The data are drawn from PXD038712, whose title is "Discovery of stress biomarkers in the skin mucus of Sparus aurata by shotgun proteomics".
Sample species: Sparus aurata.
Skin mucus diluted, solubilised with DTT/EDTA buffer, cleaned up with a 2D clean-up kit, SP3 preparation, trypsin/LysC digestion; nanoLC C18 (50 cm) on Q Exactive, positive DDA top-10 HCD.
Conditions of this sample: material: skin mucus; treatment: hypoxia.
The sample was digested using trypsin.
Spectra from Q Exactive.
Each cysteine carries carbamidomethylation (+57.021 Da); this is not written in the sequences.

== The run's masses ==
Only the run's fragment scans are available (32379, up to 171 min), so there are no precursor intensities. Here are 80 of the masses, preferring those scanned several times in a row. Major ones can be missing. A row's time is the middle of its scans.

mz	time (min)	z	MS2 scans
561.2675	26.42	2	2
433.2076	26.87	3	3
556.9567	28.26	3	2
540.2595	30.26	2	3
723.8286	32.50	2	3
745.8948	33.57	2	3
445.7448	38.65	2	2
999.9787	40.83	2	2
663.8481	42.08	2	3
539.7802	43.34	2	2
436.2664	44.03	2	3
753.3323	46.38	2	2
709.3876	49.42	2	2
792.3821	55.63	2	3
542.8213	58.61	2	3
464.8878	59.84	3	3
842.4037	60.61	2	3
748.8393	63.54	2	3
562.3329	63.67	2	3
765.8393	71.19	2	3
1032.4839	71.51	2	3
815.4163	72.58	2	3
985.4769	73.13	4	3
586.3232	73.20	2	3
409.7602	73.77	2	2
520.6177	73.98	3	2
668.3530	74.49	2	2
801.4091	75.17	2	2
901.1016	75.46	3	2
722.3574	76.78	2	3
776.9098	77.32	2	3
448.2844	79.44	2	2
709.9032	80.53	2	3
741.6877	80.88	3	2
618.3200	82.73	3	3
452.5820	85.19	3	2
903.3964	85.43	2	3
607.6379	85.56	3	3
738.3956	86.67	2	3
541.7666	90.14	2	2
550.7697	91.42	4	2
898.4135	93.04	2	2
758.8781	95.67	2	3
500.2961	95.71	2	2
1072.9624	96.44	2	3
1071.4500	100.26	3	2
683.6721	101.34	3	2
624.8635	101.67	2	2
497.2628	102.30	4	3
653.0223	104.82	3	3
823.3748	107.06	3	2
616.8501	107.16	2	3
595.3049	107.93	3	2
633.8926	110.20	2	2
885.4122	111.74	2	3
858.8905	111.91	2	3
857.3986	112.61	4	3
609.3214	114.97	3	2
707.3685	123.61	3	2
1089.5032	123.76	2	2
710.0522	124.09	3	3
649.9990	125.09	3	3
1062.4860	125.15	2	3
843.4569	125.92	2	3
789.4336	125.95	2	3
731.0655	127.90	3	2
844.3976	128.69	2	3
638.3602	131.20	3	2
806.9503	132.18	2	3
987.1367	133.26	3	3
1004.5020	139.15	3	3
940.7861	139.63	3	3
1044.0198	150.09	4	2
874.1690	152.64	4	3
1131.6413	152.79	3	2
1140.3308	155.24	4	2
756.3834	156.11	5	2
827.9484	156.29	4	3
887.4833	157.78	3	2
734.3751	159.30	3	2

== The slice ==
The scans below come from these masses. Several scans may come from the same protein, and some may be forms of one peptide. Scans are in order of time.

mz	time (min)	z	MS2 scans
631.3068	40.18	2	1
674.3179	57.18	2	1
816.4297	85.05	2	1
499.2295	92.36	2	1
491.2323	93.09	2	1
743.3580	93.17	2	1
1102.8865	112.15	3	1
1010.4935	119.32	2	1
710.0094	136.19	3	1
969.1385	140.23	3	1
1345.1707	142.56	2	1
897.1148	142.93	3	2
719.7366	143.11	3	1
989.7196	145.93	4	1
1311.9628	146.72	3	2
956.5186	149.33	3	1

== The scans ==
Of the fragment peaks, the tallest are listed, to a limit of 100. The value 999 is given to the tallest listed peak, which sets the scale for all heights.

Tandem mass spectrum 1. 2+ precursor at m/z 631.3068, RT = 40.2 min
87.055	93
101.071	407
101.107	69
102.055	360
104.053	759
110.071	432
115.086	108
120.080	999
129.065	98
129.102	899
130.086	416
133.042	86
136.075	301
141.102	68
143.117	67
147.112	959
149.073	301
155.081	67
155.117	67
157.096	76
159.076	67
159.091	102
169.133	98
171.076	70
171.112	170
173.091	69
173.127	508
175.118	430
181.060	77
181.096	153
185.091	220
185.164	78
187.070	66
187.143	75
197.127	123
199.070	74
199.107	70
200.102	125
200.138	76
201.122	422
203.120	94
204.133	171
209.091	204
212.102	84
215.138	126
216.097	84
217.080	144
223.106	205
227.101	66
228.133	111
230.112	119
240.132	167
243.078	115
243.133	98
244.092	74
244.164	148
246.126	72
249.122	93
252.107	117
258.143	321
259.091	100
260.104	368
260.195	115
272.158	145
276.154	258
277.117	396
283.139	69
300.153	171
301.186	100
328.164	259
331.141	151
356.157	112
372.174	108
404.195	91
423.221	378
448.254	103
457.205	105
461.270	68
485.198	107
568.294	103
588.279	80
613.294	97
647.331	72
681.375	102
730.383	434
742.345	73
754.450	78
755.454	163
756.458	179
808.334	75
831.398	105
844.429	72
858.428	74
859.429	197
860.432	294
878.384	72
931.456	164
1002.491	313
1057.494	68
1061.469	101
Identified fragments:
y1	147.112
y2	244.164
y3	301.186
y4	448.254
y7	730.383
y8	844.429
y9	931.456
y10	1002.491
b2	260.104
b3	331.141
y1-H2O	129.102
y1-NH3	130.086
b2-NH3	243.078
int(NPA)	283.139
immonium N	87.055
immonium Q	101.071
immonium K	101.107
immonium M	104.053
immonium F	120.080
ID: MQASNPANFGPK
Reliability: probable, 90%
From: Small ribosomal subunit protein mS25 (MRPS25, A0A671VN20)

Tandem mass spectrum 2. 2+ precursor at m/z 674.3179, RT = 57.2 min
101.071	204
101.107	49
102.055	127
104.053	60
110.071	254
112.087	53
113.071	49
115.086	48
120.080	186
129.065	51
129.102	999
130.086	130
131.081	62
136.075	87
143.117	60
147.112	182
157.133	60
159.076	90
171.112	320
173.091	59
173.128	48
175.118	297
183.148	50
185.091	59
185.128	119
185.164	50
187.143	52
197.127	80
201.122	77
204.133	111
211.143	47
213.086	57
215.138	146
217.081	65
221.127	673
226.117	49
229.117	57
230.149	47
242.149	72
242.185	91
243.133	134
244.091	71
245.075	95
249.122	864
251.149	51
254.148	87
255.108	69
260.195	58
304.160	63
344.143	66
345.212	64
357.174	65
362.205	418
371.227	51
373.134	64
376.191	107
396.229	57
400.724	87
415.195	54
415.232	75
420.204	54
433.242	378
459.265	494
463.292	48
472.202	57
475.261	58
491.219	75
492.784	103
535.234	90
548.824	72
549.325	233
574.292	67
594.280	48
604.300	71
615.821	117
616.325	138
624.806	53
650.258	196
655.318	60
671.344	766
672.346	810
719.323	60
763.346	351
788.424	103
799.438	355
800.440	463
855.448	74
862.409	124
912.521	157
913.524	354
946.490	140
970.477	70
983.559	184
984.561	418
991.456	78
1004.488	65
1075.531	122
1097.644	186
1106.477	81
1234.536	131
Identified fragments:
y1	147.112
y2	204.133
y4	420.204
y5	535.234
y6	650.258
y7	763.346
y8	862.409
y9	991.456
y10	1106.477
y12	1234.536
b2	171.112
b3	242.149
b4	357.174
y1-H2O	129.102
y1-NH3	130.086
a2	143.117
immonium K	101.107
immonium E	102.055
ID: IGADEVIDDTDGK
Reliability: probable, 90%
From: Peptidyl-prolyl cis-trans isomerase (PPIL4, A0A671TWW6)
Apparently also in the isolation window: ASLEGTLAETQAR, charge 2, m/z 673.85; its peaks: b2 159.076, y1 175.118, y4 475.261, y5 604.300, y7 788.424, y9 946.490, y10 1075.531

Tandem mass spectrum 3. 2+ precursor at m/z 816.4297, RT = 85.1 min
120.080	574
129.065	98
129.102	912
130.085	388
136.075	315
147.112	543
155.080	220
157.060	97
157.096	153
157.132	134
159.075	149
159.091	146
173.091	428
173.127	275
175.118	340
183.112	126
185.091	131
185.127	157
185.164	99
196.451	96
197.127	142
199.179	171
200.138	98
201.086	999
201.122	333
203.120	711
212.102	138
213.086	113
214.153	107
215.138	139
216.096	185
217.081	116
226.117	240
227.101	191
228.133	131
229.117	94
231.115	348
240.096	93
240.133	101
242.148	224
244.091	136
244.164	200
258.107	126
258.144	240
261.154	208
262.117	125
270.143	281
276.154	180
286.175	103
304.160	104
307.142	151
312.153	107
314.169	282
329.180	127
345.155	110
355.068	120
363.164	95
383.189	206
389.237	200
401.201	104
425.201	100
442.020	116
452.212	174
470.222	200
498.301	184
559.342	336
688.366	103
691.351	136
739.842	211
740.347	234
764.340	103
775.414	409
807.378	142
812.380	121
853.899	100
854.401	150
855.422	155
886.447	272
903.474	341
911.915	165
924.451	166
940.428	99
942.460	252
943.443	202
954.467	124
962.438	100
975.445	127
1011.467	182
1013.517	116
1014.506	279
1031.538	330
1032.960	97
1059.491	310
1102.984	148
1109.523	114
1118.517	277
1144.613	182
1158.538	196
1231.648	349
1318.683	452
Identified fragments:
y1	147.112
y2	276.154
y3	389.237
y5	559.342
y7	775.414
y8	903.474
y9	1031.538
y10	1144.613
y11	1231.648
y12	1318.683
b2	201.086
b3	314.169
b4	401.201
y1-H2O	129.102
y1-NH3	130.085
y2-H2O	258.144
y8-NH3	886.447
y9-H2O	1013.517
y9-NH3	1014.506
b4-H2O	383.189
b5-H2O	470.222
a2	173.091
a3	286.175
int(SLQ)	329.180
ID: AEISSLQQSEGLLEK
Reliability: secure, 99%
From: Mediator of RNA polymerase II transcription subunit 17 (MED17, A0A671UPZ0)

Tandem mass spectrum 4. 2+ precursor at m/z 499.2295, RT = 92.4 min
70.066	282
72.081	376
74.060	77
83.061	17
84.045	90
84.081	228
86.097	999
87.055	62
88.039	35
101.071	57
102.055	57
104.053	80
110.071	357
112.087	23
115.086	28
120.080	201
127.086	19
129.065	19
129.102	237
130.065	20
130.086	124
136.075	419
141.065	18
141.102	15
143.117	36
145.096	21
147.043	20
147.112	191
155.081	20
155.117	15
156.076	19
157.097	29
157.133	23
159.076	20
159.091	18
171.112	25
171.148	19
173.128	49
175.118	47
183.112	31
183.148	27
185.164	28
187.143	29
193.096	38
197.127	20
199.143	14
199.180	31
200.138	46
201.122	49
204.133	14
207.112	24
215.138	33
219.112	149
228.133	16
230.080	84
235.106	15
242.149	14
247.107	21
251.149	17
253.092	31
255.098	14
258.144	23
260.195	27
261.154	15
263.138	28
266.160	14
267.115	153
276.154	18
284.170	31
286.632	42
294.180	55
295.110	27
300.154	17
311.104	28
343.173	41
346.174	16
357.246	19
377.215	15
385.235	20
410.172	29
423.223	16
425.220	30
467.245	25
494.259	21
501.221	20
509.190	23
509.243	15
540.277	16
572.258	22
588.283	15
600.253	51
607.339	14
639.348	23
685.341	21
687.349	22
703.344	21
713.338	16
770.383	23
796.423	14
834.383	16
Identified fragments:
y1	147.112
y2	294.180
y3	425.220
y4	588.283
y5	687.349
y6	834.383
b2	311.104
b3	410.172
y1-H2O	129.102
y1-NH3	130.086
y6-CH4SO	770.383
b2-CH4SO	247.107
b3-CH4SO	346.174
immonium V	72.081
immonium K-NH3	84.081
immonium M	104.053
immonium F	120.080
immonium Y	136.075
ID: YM[Oxidation]VYMFK
Reliability: secure, 98%
From: Glyceraldehyde-3-phosphate dehydrogenase (GAPDHS, A0A671WFH9)
Apparently also in the isolation window: ADRPCILTMHDIGLNHK, charge 4, m/z 498.50; its peaks: y2 284.170, b3 343.173, b5 600.253, b6 713.338, y7 796.423

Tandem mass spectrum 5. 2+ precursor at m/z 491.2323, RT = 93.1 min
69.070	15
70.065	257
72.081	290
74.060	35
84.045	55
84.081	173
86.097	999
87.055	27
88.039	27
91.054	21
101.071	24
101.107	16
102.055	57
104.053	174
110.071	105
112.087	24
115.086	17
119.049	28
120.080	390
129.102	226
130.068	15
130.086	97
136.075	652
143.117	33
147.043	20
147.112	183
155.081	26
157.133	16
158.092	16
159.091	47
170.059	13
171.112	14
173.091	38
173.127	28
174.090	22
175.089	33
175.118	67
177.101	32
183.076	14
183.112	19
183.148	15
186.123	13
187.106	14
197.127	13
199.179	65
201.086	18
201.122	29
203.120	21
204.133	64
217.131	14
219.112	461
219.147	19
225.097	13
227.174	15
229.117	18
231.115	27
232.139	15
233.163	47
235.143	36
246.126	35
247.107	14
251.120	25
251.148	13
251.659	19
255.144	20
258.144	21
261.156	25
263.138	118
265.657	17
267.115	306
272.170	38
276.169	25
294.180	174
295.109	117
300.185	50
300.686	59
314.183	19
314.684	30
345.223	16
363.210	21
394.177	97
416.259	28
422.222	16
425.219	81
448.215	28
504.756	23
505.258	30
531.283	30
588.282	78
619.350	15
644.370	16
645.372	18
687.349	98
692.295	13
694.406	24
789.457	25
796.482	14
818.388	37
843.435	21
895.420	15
Compared with scan 4, the neutral mass is about 15.99 Da lighter. Shared peaks include that scan's y1, y2, y3, y4 and y5. Shifted by that mass: scan 4's b2 to 295.109, b3 to 394.177, y6 to 818.388.
Identified fragments:
y1	147.112
y2	294.180
y3	425.219
y4	588.282
y5	687.349
y6	818.388
b2	295.109
b3	394.177
y1-H2O	129.102
y1-NH3	130.086
y2-H2O	276.169
a2	267.115
immonium V	72.081
immonium K-NH3	84.081
immonium K	101.107
immonium M	104.053
immonium F	120.080
immonium Y	136.075
ID: YMVYMFK
Reliability: secure, 99%
From: Glyceraldehyde-3-phosphate dehydrogenase (GAPDHS, A0A671WFH9)

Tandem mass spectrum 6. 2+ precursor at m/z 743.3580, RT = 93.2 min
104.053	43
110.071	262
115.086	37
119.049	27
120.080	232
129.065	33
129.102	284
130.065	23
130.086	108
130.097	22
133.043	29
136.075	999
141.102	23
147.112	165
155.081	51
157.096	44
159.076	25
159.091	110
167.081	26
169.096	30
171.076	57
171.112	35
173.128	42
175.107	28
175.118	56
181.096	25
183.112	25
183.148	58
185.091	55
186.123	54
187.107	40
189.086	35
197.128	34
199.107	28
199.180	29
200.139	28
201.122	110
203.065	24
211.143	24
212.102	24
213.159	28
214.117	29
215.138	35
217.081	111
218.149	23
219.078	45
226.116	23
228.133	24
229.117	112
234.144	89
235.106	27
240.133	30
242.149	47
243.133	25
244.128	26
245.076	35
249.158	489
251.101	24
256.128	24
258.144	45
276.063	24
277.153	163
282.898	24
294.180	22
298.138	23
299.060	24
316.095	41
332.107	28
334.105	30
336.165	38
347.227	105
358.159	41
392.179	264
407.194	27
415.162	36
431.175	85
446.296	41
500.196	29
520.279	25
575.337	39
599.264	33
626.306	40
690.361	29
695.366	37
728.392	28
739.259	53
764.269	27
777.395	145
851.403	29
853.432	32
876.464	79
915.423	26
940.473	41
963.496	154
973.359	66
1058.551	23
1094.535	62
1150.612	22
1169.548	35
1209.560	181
Identified fragments:
y1	147.112
y2	234.144
y3	347.227
y4	446.296
y5	575.337
y6	690.361
y7	777.395
y8	876.464
y9	963.496
y10	1094.535
y11	1209.560
b2	277.153
b3	392.179
y1-H2O	129.102
y1-NH3	130.086
a2	249.158
int(SV-H2O)	169.096
int(IS-CO)	173.128
int(IS-H2O)	183.112
int(SV)	187.107
int(IS)	201.122
int(SD)	203.065
int(VI)	213.159
int(DE-CO)	217.081
int(MS)	219.078
int(LD)	229.117
int(DE)	245.076
int(DMS-H2O)	316.095
int(SDE)	332.107
int(DMS)	334.105
int(VSDE)	431.175
immonium M	104.053
immonium Y	136.075
ID: YLDMSVSDEVISK
Reliability: secure, 99%
From: Sulfotransferase (SULT1C4, A0A671YMK0)

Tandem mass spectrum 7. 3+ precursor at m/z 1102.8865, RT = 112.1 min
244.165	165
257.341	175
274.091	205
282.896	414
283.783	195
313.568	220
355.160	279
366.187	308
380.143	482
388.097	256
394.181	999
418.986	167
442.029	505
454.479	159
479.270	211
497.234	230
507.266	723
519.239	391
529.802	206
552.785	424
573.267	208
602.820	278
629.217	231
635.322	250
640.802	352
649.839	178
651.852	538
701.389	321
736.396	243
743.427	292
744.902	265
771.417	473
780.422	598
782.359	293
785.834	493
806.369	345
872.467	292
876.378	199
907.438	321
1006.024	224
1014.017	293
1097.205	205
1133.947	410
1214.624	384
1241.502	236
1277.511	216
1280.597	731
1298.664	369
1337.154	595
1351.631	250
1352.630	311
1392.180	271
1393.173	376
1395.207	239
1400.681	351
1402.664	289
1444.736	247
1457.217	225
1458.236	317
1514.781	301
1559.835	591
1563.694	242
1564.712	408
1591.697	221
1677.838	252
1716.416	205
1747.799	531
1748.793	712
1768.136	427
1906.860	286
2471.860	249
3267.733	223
Identified fragments:
y4	519.239
y7	806.369
y11	1280.597
y11++	640.802
y12	1351.631
y14++	782.359
y16	1747.799
y27++	1400.681
y28++	1457.217
b4	394.181
b5	507.266
b6	635.322
b11++	552.785
b13++	651.852
b14++	701.389
b15++	744.902
b16	1559.835
b16++	780.422
b18++	872.467
b21++	1014.017
y27-NH3++	1392.180
b15-NH3++	736.396
b16-H2O++	771.417
a4	366.187
a5	479.270
precursor-NH3+++	1097.205
y12 isotope	1352.630
y16 isotope	1748.793
ID: ANAHIQGGAQRVVVSAPSPDAPMFVMGVNEEK
Reliability: probable, 90%
From: Glyceraldehyde-3-phosphate dehydrogenase (GAPDHS, A0A671WFH9)

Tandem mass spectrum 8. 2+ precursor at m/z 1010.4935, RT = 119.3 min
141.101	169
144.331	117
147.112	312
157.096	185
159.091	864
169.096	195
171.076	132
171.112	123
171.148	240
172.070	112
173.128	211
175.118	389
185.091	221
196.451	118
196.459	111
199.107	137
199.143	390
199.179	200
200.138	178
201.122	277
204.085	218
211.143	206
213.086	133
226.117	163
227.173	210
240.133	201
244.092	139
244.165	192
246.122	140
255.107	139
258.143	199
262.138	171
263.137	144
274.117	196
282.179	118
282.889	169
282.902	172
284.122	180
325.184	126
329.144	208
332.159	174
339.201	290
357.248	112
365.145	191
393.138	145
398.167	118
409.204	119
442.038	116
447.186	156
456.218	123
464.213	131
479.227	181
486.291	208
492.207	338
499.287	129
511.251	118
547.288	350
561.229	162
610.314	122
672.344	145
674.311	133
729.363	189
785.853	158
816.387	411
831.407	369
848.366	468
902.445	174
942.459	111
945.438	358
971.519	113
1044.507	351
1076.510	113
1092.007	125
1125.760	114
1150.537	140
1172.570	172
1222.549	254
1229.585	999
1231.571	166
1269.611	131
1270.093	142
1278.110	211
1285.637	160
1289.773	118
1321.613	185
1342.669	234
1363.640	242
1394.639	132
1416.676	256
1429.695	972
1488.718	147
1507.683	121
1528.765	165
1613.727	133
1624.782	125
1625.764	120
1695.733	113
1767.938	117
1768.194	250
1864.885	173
Identified fragments:
y1	175.118
y5	672.344
y6	729.363
y8	945.438
y9	1044.507
y10	1172.570
y11	1229.585
y12	1342.669
y13	1429.695
y14	1528.765
b2	157.096
b4	329.144
b5	492.207
a5	464.213
int(SLG-H2O)	240.133
int(SLG)	258.143
int(GGDY)	393.138
immonium W	159.091
ID: VGGDYVSLGQVESGPVWDR
Reliability: secure, 99%
From: Insulin-like growth factor 2 receptor (IGF2R, A0A671UM86)

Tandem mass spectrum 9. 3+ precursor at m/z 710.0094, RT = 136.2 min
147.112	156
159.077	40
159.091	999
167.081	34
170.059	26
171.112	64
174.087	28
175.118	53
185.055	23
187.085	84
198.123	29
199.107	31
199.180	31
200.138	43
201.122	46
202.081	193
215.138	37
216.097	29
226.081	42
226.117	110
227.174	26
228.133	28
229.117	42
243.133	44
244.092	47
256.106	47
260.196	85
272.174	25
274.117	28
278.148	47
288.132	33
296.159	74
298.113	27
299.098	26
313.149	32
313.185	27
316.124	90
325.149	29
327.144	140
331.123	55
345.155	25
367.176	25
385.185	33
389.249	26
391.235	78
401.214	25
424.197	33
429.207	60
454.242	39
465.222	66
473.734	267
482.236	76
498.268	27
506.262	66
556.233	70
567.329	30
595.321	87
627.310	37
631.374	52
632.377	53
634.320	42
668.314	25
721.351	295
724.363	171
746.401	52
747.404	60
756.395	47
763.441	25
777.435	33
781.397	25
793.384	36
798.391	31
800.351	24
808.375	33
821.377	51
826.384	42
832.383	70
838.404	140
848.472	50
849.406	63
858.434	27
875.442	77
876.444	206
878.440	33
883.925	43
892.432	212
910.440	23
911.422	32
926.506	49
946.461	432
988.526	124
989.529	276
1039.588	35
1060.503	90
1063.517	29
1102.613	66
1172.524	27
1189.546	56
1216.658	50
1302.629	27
Identified fragments: no assignments
ID: no reliable match
Several fragments fit a peptide of similar m/z: NSNILEDLETLR, charge 2, m/z 708.87; its peaks: y1 175.118, b2 202.081, b3 316.124, y3 389.249, b4 429.207, y5 631.374, y6 746.401, y7 875.442, y8 988.526

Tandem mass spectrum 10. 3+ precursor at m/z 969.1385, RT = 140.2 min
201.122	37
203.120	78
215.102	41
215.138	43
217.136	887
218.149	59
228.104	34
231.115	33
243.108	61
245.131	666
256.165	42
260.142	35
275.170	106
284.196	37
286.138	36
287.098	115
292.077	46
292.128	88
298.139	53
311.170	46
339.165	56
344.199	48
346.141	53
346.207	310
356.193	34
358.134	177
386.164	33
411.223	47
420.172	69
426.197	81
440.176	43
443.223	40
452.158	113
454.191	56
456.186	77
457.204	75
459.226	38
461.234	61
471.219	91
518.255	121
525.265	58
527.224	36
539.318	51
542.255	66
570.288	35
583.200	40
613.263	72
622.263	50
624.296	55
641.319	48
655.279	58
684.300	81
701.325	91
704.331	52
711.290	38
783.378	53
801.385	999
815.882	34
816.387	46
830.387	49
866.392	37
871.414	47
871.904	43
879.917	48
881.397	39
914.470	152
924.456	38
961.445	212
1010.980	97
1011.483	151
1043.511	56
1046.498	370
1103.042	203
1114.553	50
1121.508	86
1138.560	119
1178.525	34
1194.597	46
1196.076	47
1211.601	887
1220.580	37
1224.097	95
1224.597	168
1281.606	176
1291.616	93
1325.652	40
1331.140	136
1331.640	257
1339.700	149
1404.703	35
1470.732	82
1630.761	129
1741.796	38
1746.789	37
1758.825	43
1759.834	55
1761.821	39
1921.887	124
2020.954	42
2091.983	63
Identified fragments:
y2	218.149
y3	275.170
y4	346.207
y5	461.234
y6	518.255
y7	704.331
y8	801.385
y9	914.470
y10	1043.511
y11	1114.553
y12	1211.601
y13	1339.700
y14	1470.732
y15	1630.761
y15++	815.882
y16	1758.825
y16++	879.917
y17	1921.887
y17++	961.445
y18	2020.954
y18++	1010.980
y19	2091.983
y19++	1046.498
y20++	1103.042
y21++	1138.560
y23++	1224.097
y24++	1281.606
y25++	1331.140
b2	245.131
b3	344.199
b4	459.226
b7	701.325
y2-NH3	201.122
y5-H2O	443.223
y8-H2O	783.378
y16-NH3	1741.796
b6-NH3	613.263
b7-NH3	684.300
a2	217.136
int(MV-CO)	203.120
int(VD)	215.102
int(MV)	231.115
int(GNA)	243.108
int(AIA)	256.165
int(MK)	260.142
int(IAV)	284.196
int(DGN)	287.098
int(CM)	292.077
int(YQ)	292.128
int(PAE)	298.139
int(MVD)	346.141
int(GNAI)	356.193
int(DGNA)	358.134
int(VDGN)	386.164
int(PAEI)	411.223
int(CMK)	420.172
int(YQC)	452.158
int(PWGD)	456.186
int(PWGDA)	527.224
int(YQCM)	583.200
y15++ isotope	816.387
y18++ isotope	1011.483
y23++ isotope	1224.597
y25++ isotope	1331.640
y16 isotope	1759.834
ID: LMVDGNAIAVYQCMKPAEIPWGDAGAK
Reliability: secure, 99%
From: Glyceraldehyde-3-phosphate dehydrogenase (GAPDHS, A0A671WFH9)

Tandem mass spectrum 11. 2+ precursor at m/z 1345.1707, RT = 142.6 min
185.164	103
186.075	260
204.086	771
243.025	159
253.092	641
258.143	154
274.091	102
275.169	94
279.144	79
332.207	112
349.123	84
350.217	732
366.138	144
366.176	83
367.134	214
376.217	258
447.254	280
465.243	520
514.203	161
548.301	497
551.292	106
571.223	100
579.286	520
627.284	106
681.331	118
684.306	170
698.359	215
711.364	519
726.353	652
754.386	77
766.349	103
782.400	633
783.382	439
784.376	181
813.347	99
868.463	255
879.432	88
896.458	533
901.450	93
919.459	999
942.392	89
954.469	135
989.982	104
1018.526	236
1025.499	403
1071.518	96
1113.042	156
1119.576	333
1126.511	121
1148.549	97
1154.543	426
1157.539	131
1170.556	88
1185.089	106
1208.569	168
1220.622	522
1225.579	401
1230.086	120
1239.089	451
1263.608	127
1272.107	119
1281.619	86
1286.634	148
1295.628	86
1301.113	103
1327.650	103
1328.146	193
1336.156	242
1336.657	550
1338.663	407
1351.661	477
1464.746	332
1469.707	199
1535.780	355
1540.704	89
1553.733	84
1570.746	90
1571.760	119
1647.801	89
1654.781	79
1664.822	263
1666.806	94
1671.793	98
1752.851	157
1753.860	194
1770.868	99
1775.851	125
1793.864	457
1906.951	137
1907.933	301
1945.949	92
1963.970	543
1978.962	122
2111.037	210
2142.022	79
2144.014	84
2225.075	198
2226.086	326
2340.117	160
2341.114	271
Identified fragments:
y2	275.169
y3	376.217
y4	447.254
y5	548.301
y6	711.364
y7	782.400
y8	919.459
y9	1018.526
y10	1119.576
y11	1220.622
y12	1351.661
y13	1464.746
y14	1535.780
y15	1664.822
y16	1793.864
y17	1906.951
y18	1963.970
y19	2111.037
y20	2225.075
y20++	1113.042
y21	2340.117
y21++	1170.556
y22++	1239.089
y23++	1295.628
b3	350.217
b4	465.243
b5	579.286
b6	726.353
b7	783.382
b8	896.458
b9	1025.499
b10	1154.543
b11	1225.579
b12	1338.663
b13	1469.707
b14	1570.746
b15	1671.793
b16	1770.868
b17	1907.933
b17++	954.469
b18	1978.962
b18++	989.982
b19	2142.022
b19++	1071.518
b23++	1272.107
y2-NH3	258.143
y8-H2O	901.450
y15-NH3	1647.801
y16-H2O	1775.851
y18-H2O	1945.949
y22-H2O++	1230.086
y23-H2O++	1286.634
b3-H2O	332.207
b7-NH3	766.349
b8-NH3	879.432
b14-NH3	1553.733
b15-NH3	1654.781
b16-H2O	1752.851
b21-H2O++	1148.549
b23-NH3++	1263.608
a2	185.164
a5	551.292
a6	698.359
a8	868.463
precursor-H2O++	1336.156
precursor-NH3++	1336.657
int(HD)	253.092
int(IHD)	366.176
int(HDN)	367.134
int(HDNF)	514.203
b14 isotope	1571.760
b16-H2O isotope	1753.860
y20 isotope	2226.086
y21 isotope	2341.114
ID: VIHDNFGIEEALMTTVHAYTATQK
Reliability: secure, 99%
From: Glyceraldehyde-3-phosphate dehydrogenase (GAPDHS, A0A671WFH9)

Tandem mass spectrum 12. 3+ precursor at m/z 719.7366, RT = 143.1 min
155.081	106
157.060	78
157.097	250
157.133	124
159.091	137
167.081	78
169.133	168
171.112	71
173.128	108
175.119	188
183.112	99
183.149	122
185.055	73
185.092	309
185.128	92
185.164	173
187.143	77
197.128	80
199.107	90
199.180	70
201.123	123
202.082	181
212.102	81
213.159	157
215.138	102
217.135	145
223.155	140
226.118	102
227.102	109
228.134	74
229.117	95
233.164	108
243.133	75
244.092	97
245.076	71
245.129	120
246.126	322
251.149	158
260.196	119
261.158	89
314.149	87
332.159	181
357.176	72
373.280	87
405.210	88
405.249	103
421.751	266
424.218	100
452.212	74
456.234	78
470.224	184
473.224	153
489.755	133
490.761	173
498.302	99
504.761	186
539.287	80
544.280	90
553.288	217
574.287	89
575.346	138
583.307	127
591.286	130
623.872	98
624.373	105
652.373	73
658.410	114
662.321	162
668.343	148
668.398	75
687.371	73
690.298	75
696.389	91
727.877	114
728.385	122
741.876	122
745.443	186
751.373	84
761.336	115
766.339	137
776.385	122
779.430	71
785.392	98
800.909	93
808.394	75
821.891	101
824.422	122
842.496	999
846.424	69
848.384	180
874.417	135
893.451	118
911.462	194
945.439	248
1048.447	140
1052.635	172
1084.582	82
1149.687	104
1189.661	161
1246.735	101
Identified fragments:
y2	260.196
y3	373.280
y3++	187.143
y6	658.410
y7	745.443
y8	842.496
y8++	421.751
y10	1052.635
y11	1149.687
y11++	575.346
y12	1246.735
y12++	623.872
b2	185.092
b3	332.159
b5	574.287
b6	687.371
b7	824.422
b8	911.462
b8++	456.234
b9++	504.761
b10++	553.288
b2-H2O	167.081
b3-H2O	314.149
b8-H2O	893.451
b10-H2O++	544.280
a2	157.097
int(PPPI)	405.249
int(PSGLD)	470.224
int(PSGLDL)	583.307
y12++ isotope	624.373
ID: SPFLEIHSPPPIPSGLDLLK
Reliability: secure, 99%
From: Sulfotransferase (SULT1C4, A0A671YMK0)

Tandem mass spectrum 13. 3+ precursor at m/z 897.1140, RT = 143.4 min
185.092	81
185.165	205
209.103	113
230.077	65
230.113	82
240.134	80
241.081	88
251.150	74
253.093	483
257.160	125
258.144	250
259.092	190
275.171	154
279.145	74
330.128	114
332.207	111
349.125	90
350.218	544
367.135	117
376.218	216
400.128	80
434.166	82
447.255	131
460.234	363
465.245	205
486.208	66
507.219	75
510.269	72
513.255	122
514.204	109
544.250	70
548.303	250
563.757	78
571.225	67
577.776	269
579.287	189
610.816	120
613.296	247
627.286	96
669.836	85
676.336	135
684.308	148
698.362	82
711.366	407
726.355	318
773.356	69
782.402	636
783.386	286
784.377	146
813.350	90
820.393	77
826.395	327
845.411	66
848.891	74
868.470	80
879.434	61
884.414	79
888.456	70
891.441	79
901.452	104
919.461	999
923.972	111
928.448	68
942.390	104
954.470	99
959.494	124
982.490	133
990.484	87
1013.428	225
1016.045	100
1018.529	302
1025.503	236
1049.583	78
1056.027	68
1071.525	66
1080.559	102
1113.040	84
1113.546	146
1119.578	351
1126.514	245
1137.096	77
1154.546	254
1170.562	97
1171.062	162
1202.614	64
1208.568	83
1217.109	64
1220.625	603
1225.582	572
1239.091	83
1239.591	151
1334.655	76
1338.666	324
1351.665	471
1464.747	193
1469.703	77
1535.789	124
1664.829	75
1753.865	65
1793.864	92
Same neutral mass as scan 11, at another charge. Recurring here: scan 11's y12, y13, y14, y15, y16, y20++, y21++ and y22++.
Identified fragments:
y2	275.171
y3	376.218
y4	447.255
y5	548.303
y6	711.366
y7	782.402
y8	919.461
y8++	460.234
y9	1018.529
y10	1119.578
y11	1220.625
y11++	610.816
y12	1351.665
y12++	676.336
y13	1464.747
y14	1535.789
y15	1664.829
y16	1793.864
y18++	982.490
y19++	1056.027
y20++	1113.040
y21++	1170.562
y22++	1239.091
y22+++	826.395
b3	350.218
b4	465.245
b5	579.287
b6	726.355
b9	1025.503
b9++	513.255
b10	1154.546
b10++	577.776
b11	1225.582
b11++	613.296
b12	1338.666
b12++	669.836
b13	1469.703
b17++	954.470
b19++	1071.525
y2-H2O	257.160
y2-NH3	258.144
y8-H2O	901.452
y11-H2O	1202.614
b3-H2O	332.207
b8-NH3	879.434
a2	185.165
a6	698.362
precursor-NH3+++	891.441
int(HA)	209.103
int(DN)	230.077
int(TQ)	230.113
int(EE-H2O)	241.081
int(IH)	251.150
int(HD)	253.093
int(EE)	259.092
int(EEA)	330.128
int(HDN)	367.135
int(DNFG)	434.166
int(HDNF)	514.204
y20++ isotope	1113.546
y21++ isotope	1171.062
y22++ isotope	1239.591
ID: VIHDNFGIEEALMTTVHAYTATQK
Reliability: secure, 99%
From: Glyceraldehyde-3-phosphate dehydrogenase (GAPDHS, A0A671WFH9)

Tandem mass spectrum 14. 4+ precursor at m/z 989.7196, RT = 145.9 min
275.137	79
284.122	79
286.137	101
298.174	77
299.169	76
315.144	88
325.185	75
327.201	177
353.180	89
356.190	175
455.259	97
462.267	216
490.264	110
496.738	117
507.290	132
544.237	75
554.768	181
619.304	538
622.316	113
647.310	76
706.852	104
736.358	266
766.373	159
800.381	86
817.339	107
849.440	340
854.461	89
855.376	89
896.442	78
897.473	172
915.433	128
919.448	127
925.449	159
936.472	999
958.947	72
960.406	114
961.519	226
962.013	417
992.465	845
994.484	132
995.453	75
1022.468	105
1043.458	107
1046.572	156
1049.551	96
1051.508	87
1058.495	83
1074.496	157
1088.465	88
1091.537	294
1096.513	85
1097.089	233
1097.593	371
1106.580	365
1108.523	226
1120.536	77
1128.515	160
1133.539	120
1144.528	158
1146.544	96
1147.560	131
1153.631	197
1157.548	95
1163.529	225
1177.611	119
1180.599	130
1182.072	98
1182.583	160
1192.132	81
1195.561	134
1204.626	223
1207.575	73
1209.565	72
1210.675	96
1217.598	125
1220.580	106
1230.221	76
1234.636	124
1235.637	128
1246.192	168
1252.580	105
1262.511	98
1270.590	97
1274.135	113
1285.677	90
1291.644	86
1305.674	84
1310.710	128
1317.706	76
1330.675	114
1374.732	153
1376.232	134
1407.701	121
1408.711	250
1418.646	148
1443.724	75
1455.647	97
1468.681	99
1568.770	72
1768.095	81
Identified fragments:
y4	507.290
y5	622.316
y6	736.358
y7	849.440
y8	936.472
y9	1049.551
y10	1106.580
y11	1177.611
y12	1234.636
y13	1305.674
y27++	1418.646
b4	327.201
b5	490.264
b11	1120.536
b12	1207.575
y8-NH3	919.448
y12-NH3	1217.598
a5	462.267
int(GAGI)	299.169
y12 isotope	1235.637
ID: GVLGYTEDSVVSSDFIGDTHSSIFDAGAGISLNDNFVK with a sodium ion in place of a proton (+21.982 Da) (unlocalised)
Reliability: uncertain, 40%
From: Glyceraldehyde-3-phosphate dehydrogenase (GAPDHS, A0A671WFH9), if the peptide is right

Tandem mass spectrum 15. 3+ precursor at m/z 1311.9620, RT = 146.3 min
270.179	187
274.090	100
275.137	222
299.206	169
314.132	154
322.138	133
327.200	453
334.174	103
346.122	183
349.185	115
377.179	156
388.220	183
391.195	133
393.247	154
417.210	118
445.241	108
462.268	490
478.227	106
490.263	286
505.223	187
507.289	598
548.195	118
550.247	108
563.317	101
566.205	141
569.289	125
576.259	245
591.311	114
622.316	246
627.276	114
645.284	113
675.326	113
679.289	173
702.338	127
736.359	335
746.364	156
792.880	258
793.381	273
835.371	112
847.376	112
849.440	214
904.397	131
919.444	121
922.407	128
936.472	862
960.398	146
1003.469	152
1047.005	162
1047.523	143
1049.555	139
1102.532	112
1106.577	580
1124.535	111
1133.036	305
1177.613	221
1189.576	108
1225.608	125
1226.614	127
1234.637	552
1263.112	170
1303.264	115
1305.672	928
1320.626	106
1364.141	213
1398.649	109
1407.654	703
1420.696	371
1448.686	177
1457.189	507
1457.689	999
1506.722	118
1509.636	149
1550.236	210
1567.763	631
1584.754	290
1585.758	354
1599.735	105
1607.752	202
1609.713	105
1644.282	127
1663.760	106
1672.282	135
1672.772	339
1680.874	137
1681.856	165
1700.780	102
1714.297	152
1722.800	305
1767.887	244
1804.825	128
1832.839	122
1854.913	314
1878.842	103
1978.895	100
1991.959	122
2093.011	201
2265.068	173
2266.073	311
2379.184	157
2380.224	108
Identified fragments:
y3	393.247
y4	507.289
y5	622.316
y6	736.359
y7	849.440
y8	936.472
y9	1049.555
y10	1106.577
y11	1177.613
y12	1234.637
y13	1305.672
y14	1420.696
y15	1567.763
y17	1767.887
y18	1854.913
y19	1991.959
y20	2093.011
y20++	1047.005
y22	2265.068
y22++	1133.036
y23++	1189.576
y24++	1263.112
y25++	1320.626
y26++	1364.141
y27++	1407.654
y28++	1457.189
y29++	1506.722
y30++	1550.236
y31++	1607.752
y32++	1672.282
y33++	1722.800
y35++	1832.839
b3	270.179
b4	327.200
b5	490.263
b6	591.311
b8	835.371
b9	922.407
b32++	1599.735
b34++	1714.297
y8-NH3	919.444
y27-H2O++	1398.649
y28-NH3++	1448.686
y32-NH3++	1663.760
b7-H2O	702.338
b9-H2O	904.397
b10-H2O	1003.469
b11-H2O	1102.532
a4	299.206
a5	462.268
a6	563.317
int(GYT)	322.138
int(LGY)	334.174
int(TED)	346.122
y28++ isotope	1457.689
y32++ isotope	1672.772
y22 isotope	2266.073
ID: GVLGYTEDSVVSSDFIGDTHSSIFDAGAGISLNDNFVK
Reliability: secure, 99%
From: Glyceraldehyde-3-phosphate dehydrogenase (GAPDHS, A0A671WFH9)

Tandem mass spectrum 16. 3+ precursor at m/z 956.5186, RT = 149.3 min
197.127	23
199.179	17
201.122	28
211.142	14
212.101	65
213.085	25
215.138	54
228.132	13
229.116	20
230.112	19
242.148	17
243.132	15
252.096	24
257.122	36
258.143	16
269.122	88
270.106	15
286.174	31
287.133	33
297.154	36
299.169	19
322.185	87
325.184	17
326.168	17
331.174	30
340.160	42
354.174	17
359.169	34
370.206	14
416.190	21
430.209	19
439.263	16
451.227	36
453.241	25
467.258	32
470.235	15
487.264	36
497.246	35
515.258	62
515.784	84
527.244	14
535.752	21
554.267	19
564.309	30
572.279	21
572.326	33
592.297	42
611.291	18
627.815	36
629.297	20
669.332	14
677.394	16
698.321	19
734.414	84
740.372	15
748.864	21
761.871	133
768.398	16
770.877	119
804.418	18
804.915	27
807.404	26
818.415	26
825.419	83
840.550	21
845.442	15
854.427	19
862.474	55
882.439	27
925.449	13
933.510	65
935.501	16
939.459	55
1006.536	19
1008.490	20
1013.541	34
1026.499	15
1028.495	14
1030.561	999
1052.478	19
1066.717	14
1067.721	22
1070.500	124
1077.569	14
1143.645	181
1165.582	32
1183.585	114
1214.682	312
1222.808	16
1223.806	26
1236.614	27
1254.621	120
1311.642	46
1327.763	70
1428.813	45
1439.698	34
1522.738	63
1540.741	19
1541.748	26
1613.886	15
Identified fragments:
y2	322.185
y3	451.227
y4	564.309
y5	677.394
y6	734.414
y7	862.474
y8	933.510
y8++	467.258
y9	1030.561
y9++	515.784
y10	1143.645
y10++	572.326
y11	1214.682
y12	1327.763
y13	1428.813
y15	1613.886
b3	212.101
b4	359.169
b5	416.190
b6	515.258
b7	572.279
b8	629.297
b10	825.419
b11	882.439
b12	939.459
b13	1070.500
b14	1183.585
b15	1254.621
b16	1311.642
b17	1439.698
b18	1540.741
y7-NH3	845.442
y9-NH3	1013.541
b6-H2O	497.246
b7-H2O	554.267
b8-H2O	611.291
b10-H2O	807.404
b14-H2O	1165.582
b15-H2O	1236.614
b18-H2O	1522.738
a4	331.174
a6	487.264
int(PV)	197.127
int(LP)	211.142
int(TI)	215.138
int(QT)	230.112
int(LAG)	242.148
int(IE)	243.132
int(AGQ)	257.122
int(GQT-H2O)	269.122
int(TIA)	286.174
int(GQT)	287.133
int(PAQ)	297.154
int(QGL)	299.169
int(PAQG)	354.174
int(LAGQ)	370.206
b18 isotope	1541.748
ID: GPGFGVGGPVGGMLAGQTIALPAQGLIEFR
Reliability: probable, 90%
From: Purine rich element binding protein B (PURB, A0A671TQU0)

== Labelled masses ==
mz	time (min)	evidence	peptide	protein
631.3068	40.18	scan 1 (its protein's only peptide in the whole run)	MQASNPANFGPK	MRPS25 (rests on one peptide)
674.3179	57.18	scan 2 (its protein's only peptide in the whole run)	IGADEVIDDTDGK	PPIL4 (rests on one peptide)
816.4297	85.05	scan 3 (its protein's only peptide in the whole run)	AEISSLQQSEGLLEK	MED17 (rests on one peptide)
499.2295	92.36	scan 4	YM[Oxidation]VYMFK	GAPDHS
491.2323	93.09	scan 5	YMVYMFK	GAPDHS
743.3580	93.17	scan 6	YLDMSVSDEVISK	SULT1C4
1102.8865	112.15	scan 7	ANAHIQGGAQRVVVSAPSPDAPMFVMGVNEEK	GAPDHS
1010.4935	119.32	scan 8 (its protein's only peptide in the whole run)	VGGDYVSLGQVESGPVWDR	IGF2R (rests on one peptide)
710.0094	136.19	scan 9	unassigned	-
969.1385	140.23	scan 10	LMVDGNAIAVYQCMKPAEIPWGDAGAK	GAPDHS
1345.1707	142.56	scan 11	VIHDNFGIEEALMTTVHAYTATQK	GAPDHS
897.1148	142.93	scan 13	VIHDNFGIEEALMTTVHAYTATQK	GAPDHS
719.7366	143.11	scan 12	SPFLEIHSPPPIPSGLDLLK	SULT1C4
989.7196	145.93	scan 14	GVLGYTEDSVVSSDFIGDTHSSIFDAGAGISLNDNFVK and a sodium ion in place of a proton (+21.982 Da), position not fixed by the fragments (only a guess)	GAPDHS, if the peptide is right
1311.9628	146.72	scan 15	GVLGYTEDSVVSSDFIGDTHSSIFDAGAGISLNDNFVK	GAPDHS
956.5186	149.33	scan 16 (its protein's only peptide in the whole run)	GPGFGVGGPVGGMLAGQTIALPAQGLIEFR	PURB (rests on one peptide)

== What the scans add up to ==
- Scans 4, 5, 7, 10, 11, 13 and 15: 5 peptides of Glyceraldehyde-3-phosphate dehydrogenase (GAPDHS, A0A671WFH9). These scans cover residues 41-47, 66-92, 107-138, 163-186 and 272-309 of its 335 residues. Scan 14 may belong here too.
- Scans 6 and 12: 2 peptides of Sulfotransferase (SULT1C4, A0A671YMK0). These scans cover residues 92-111 and 224-236 of its 309 residues.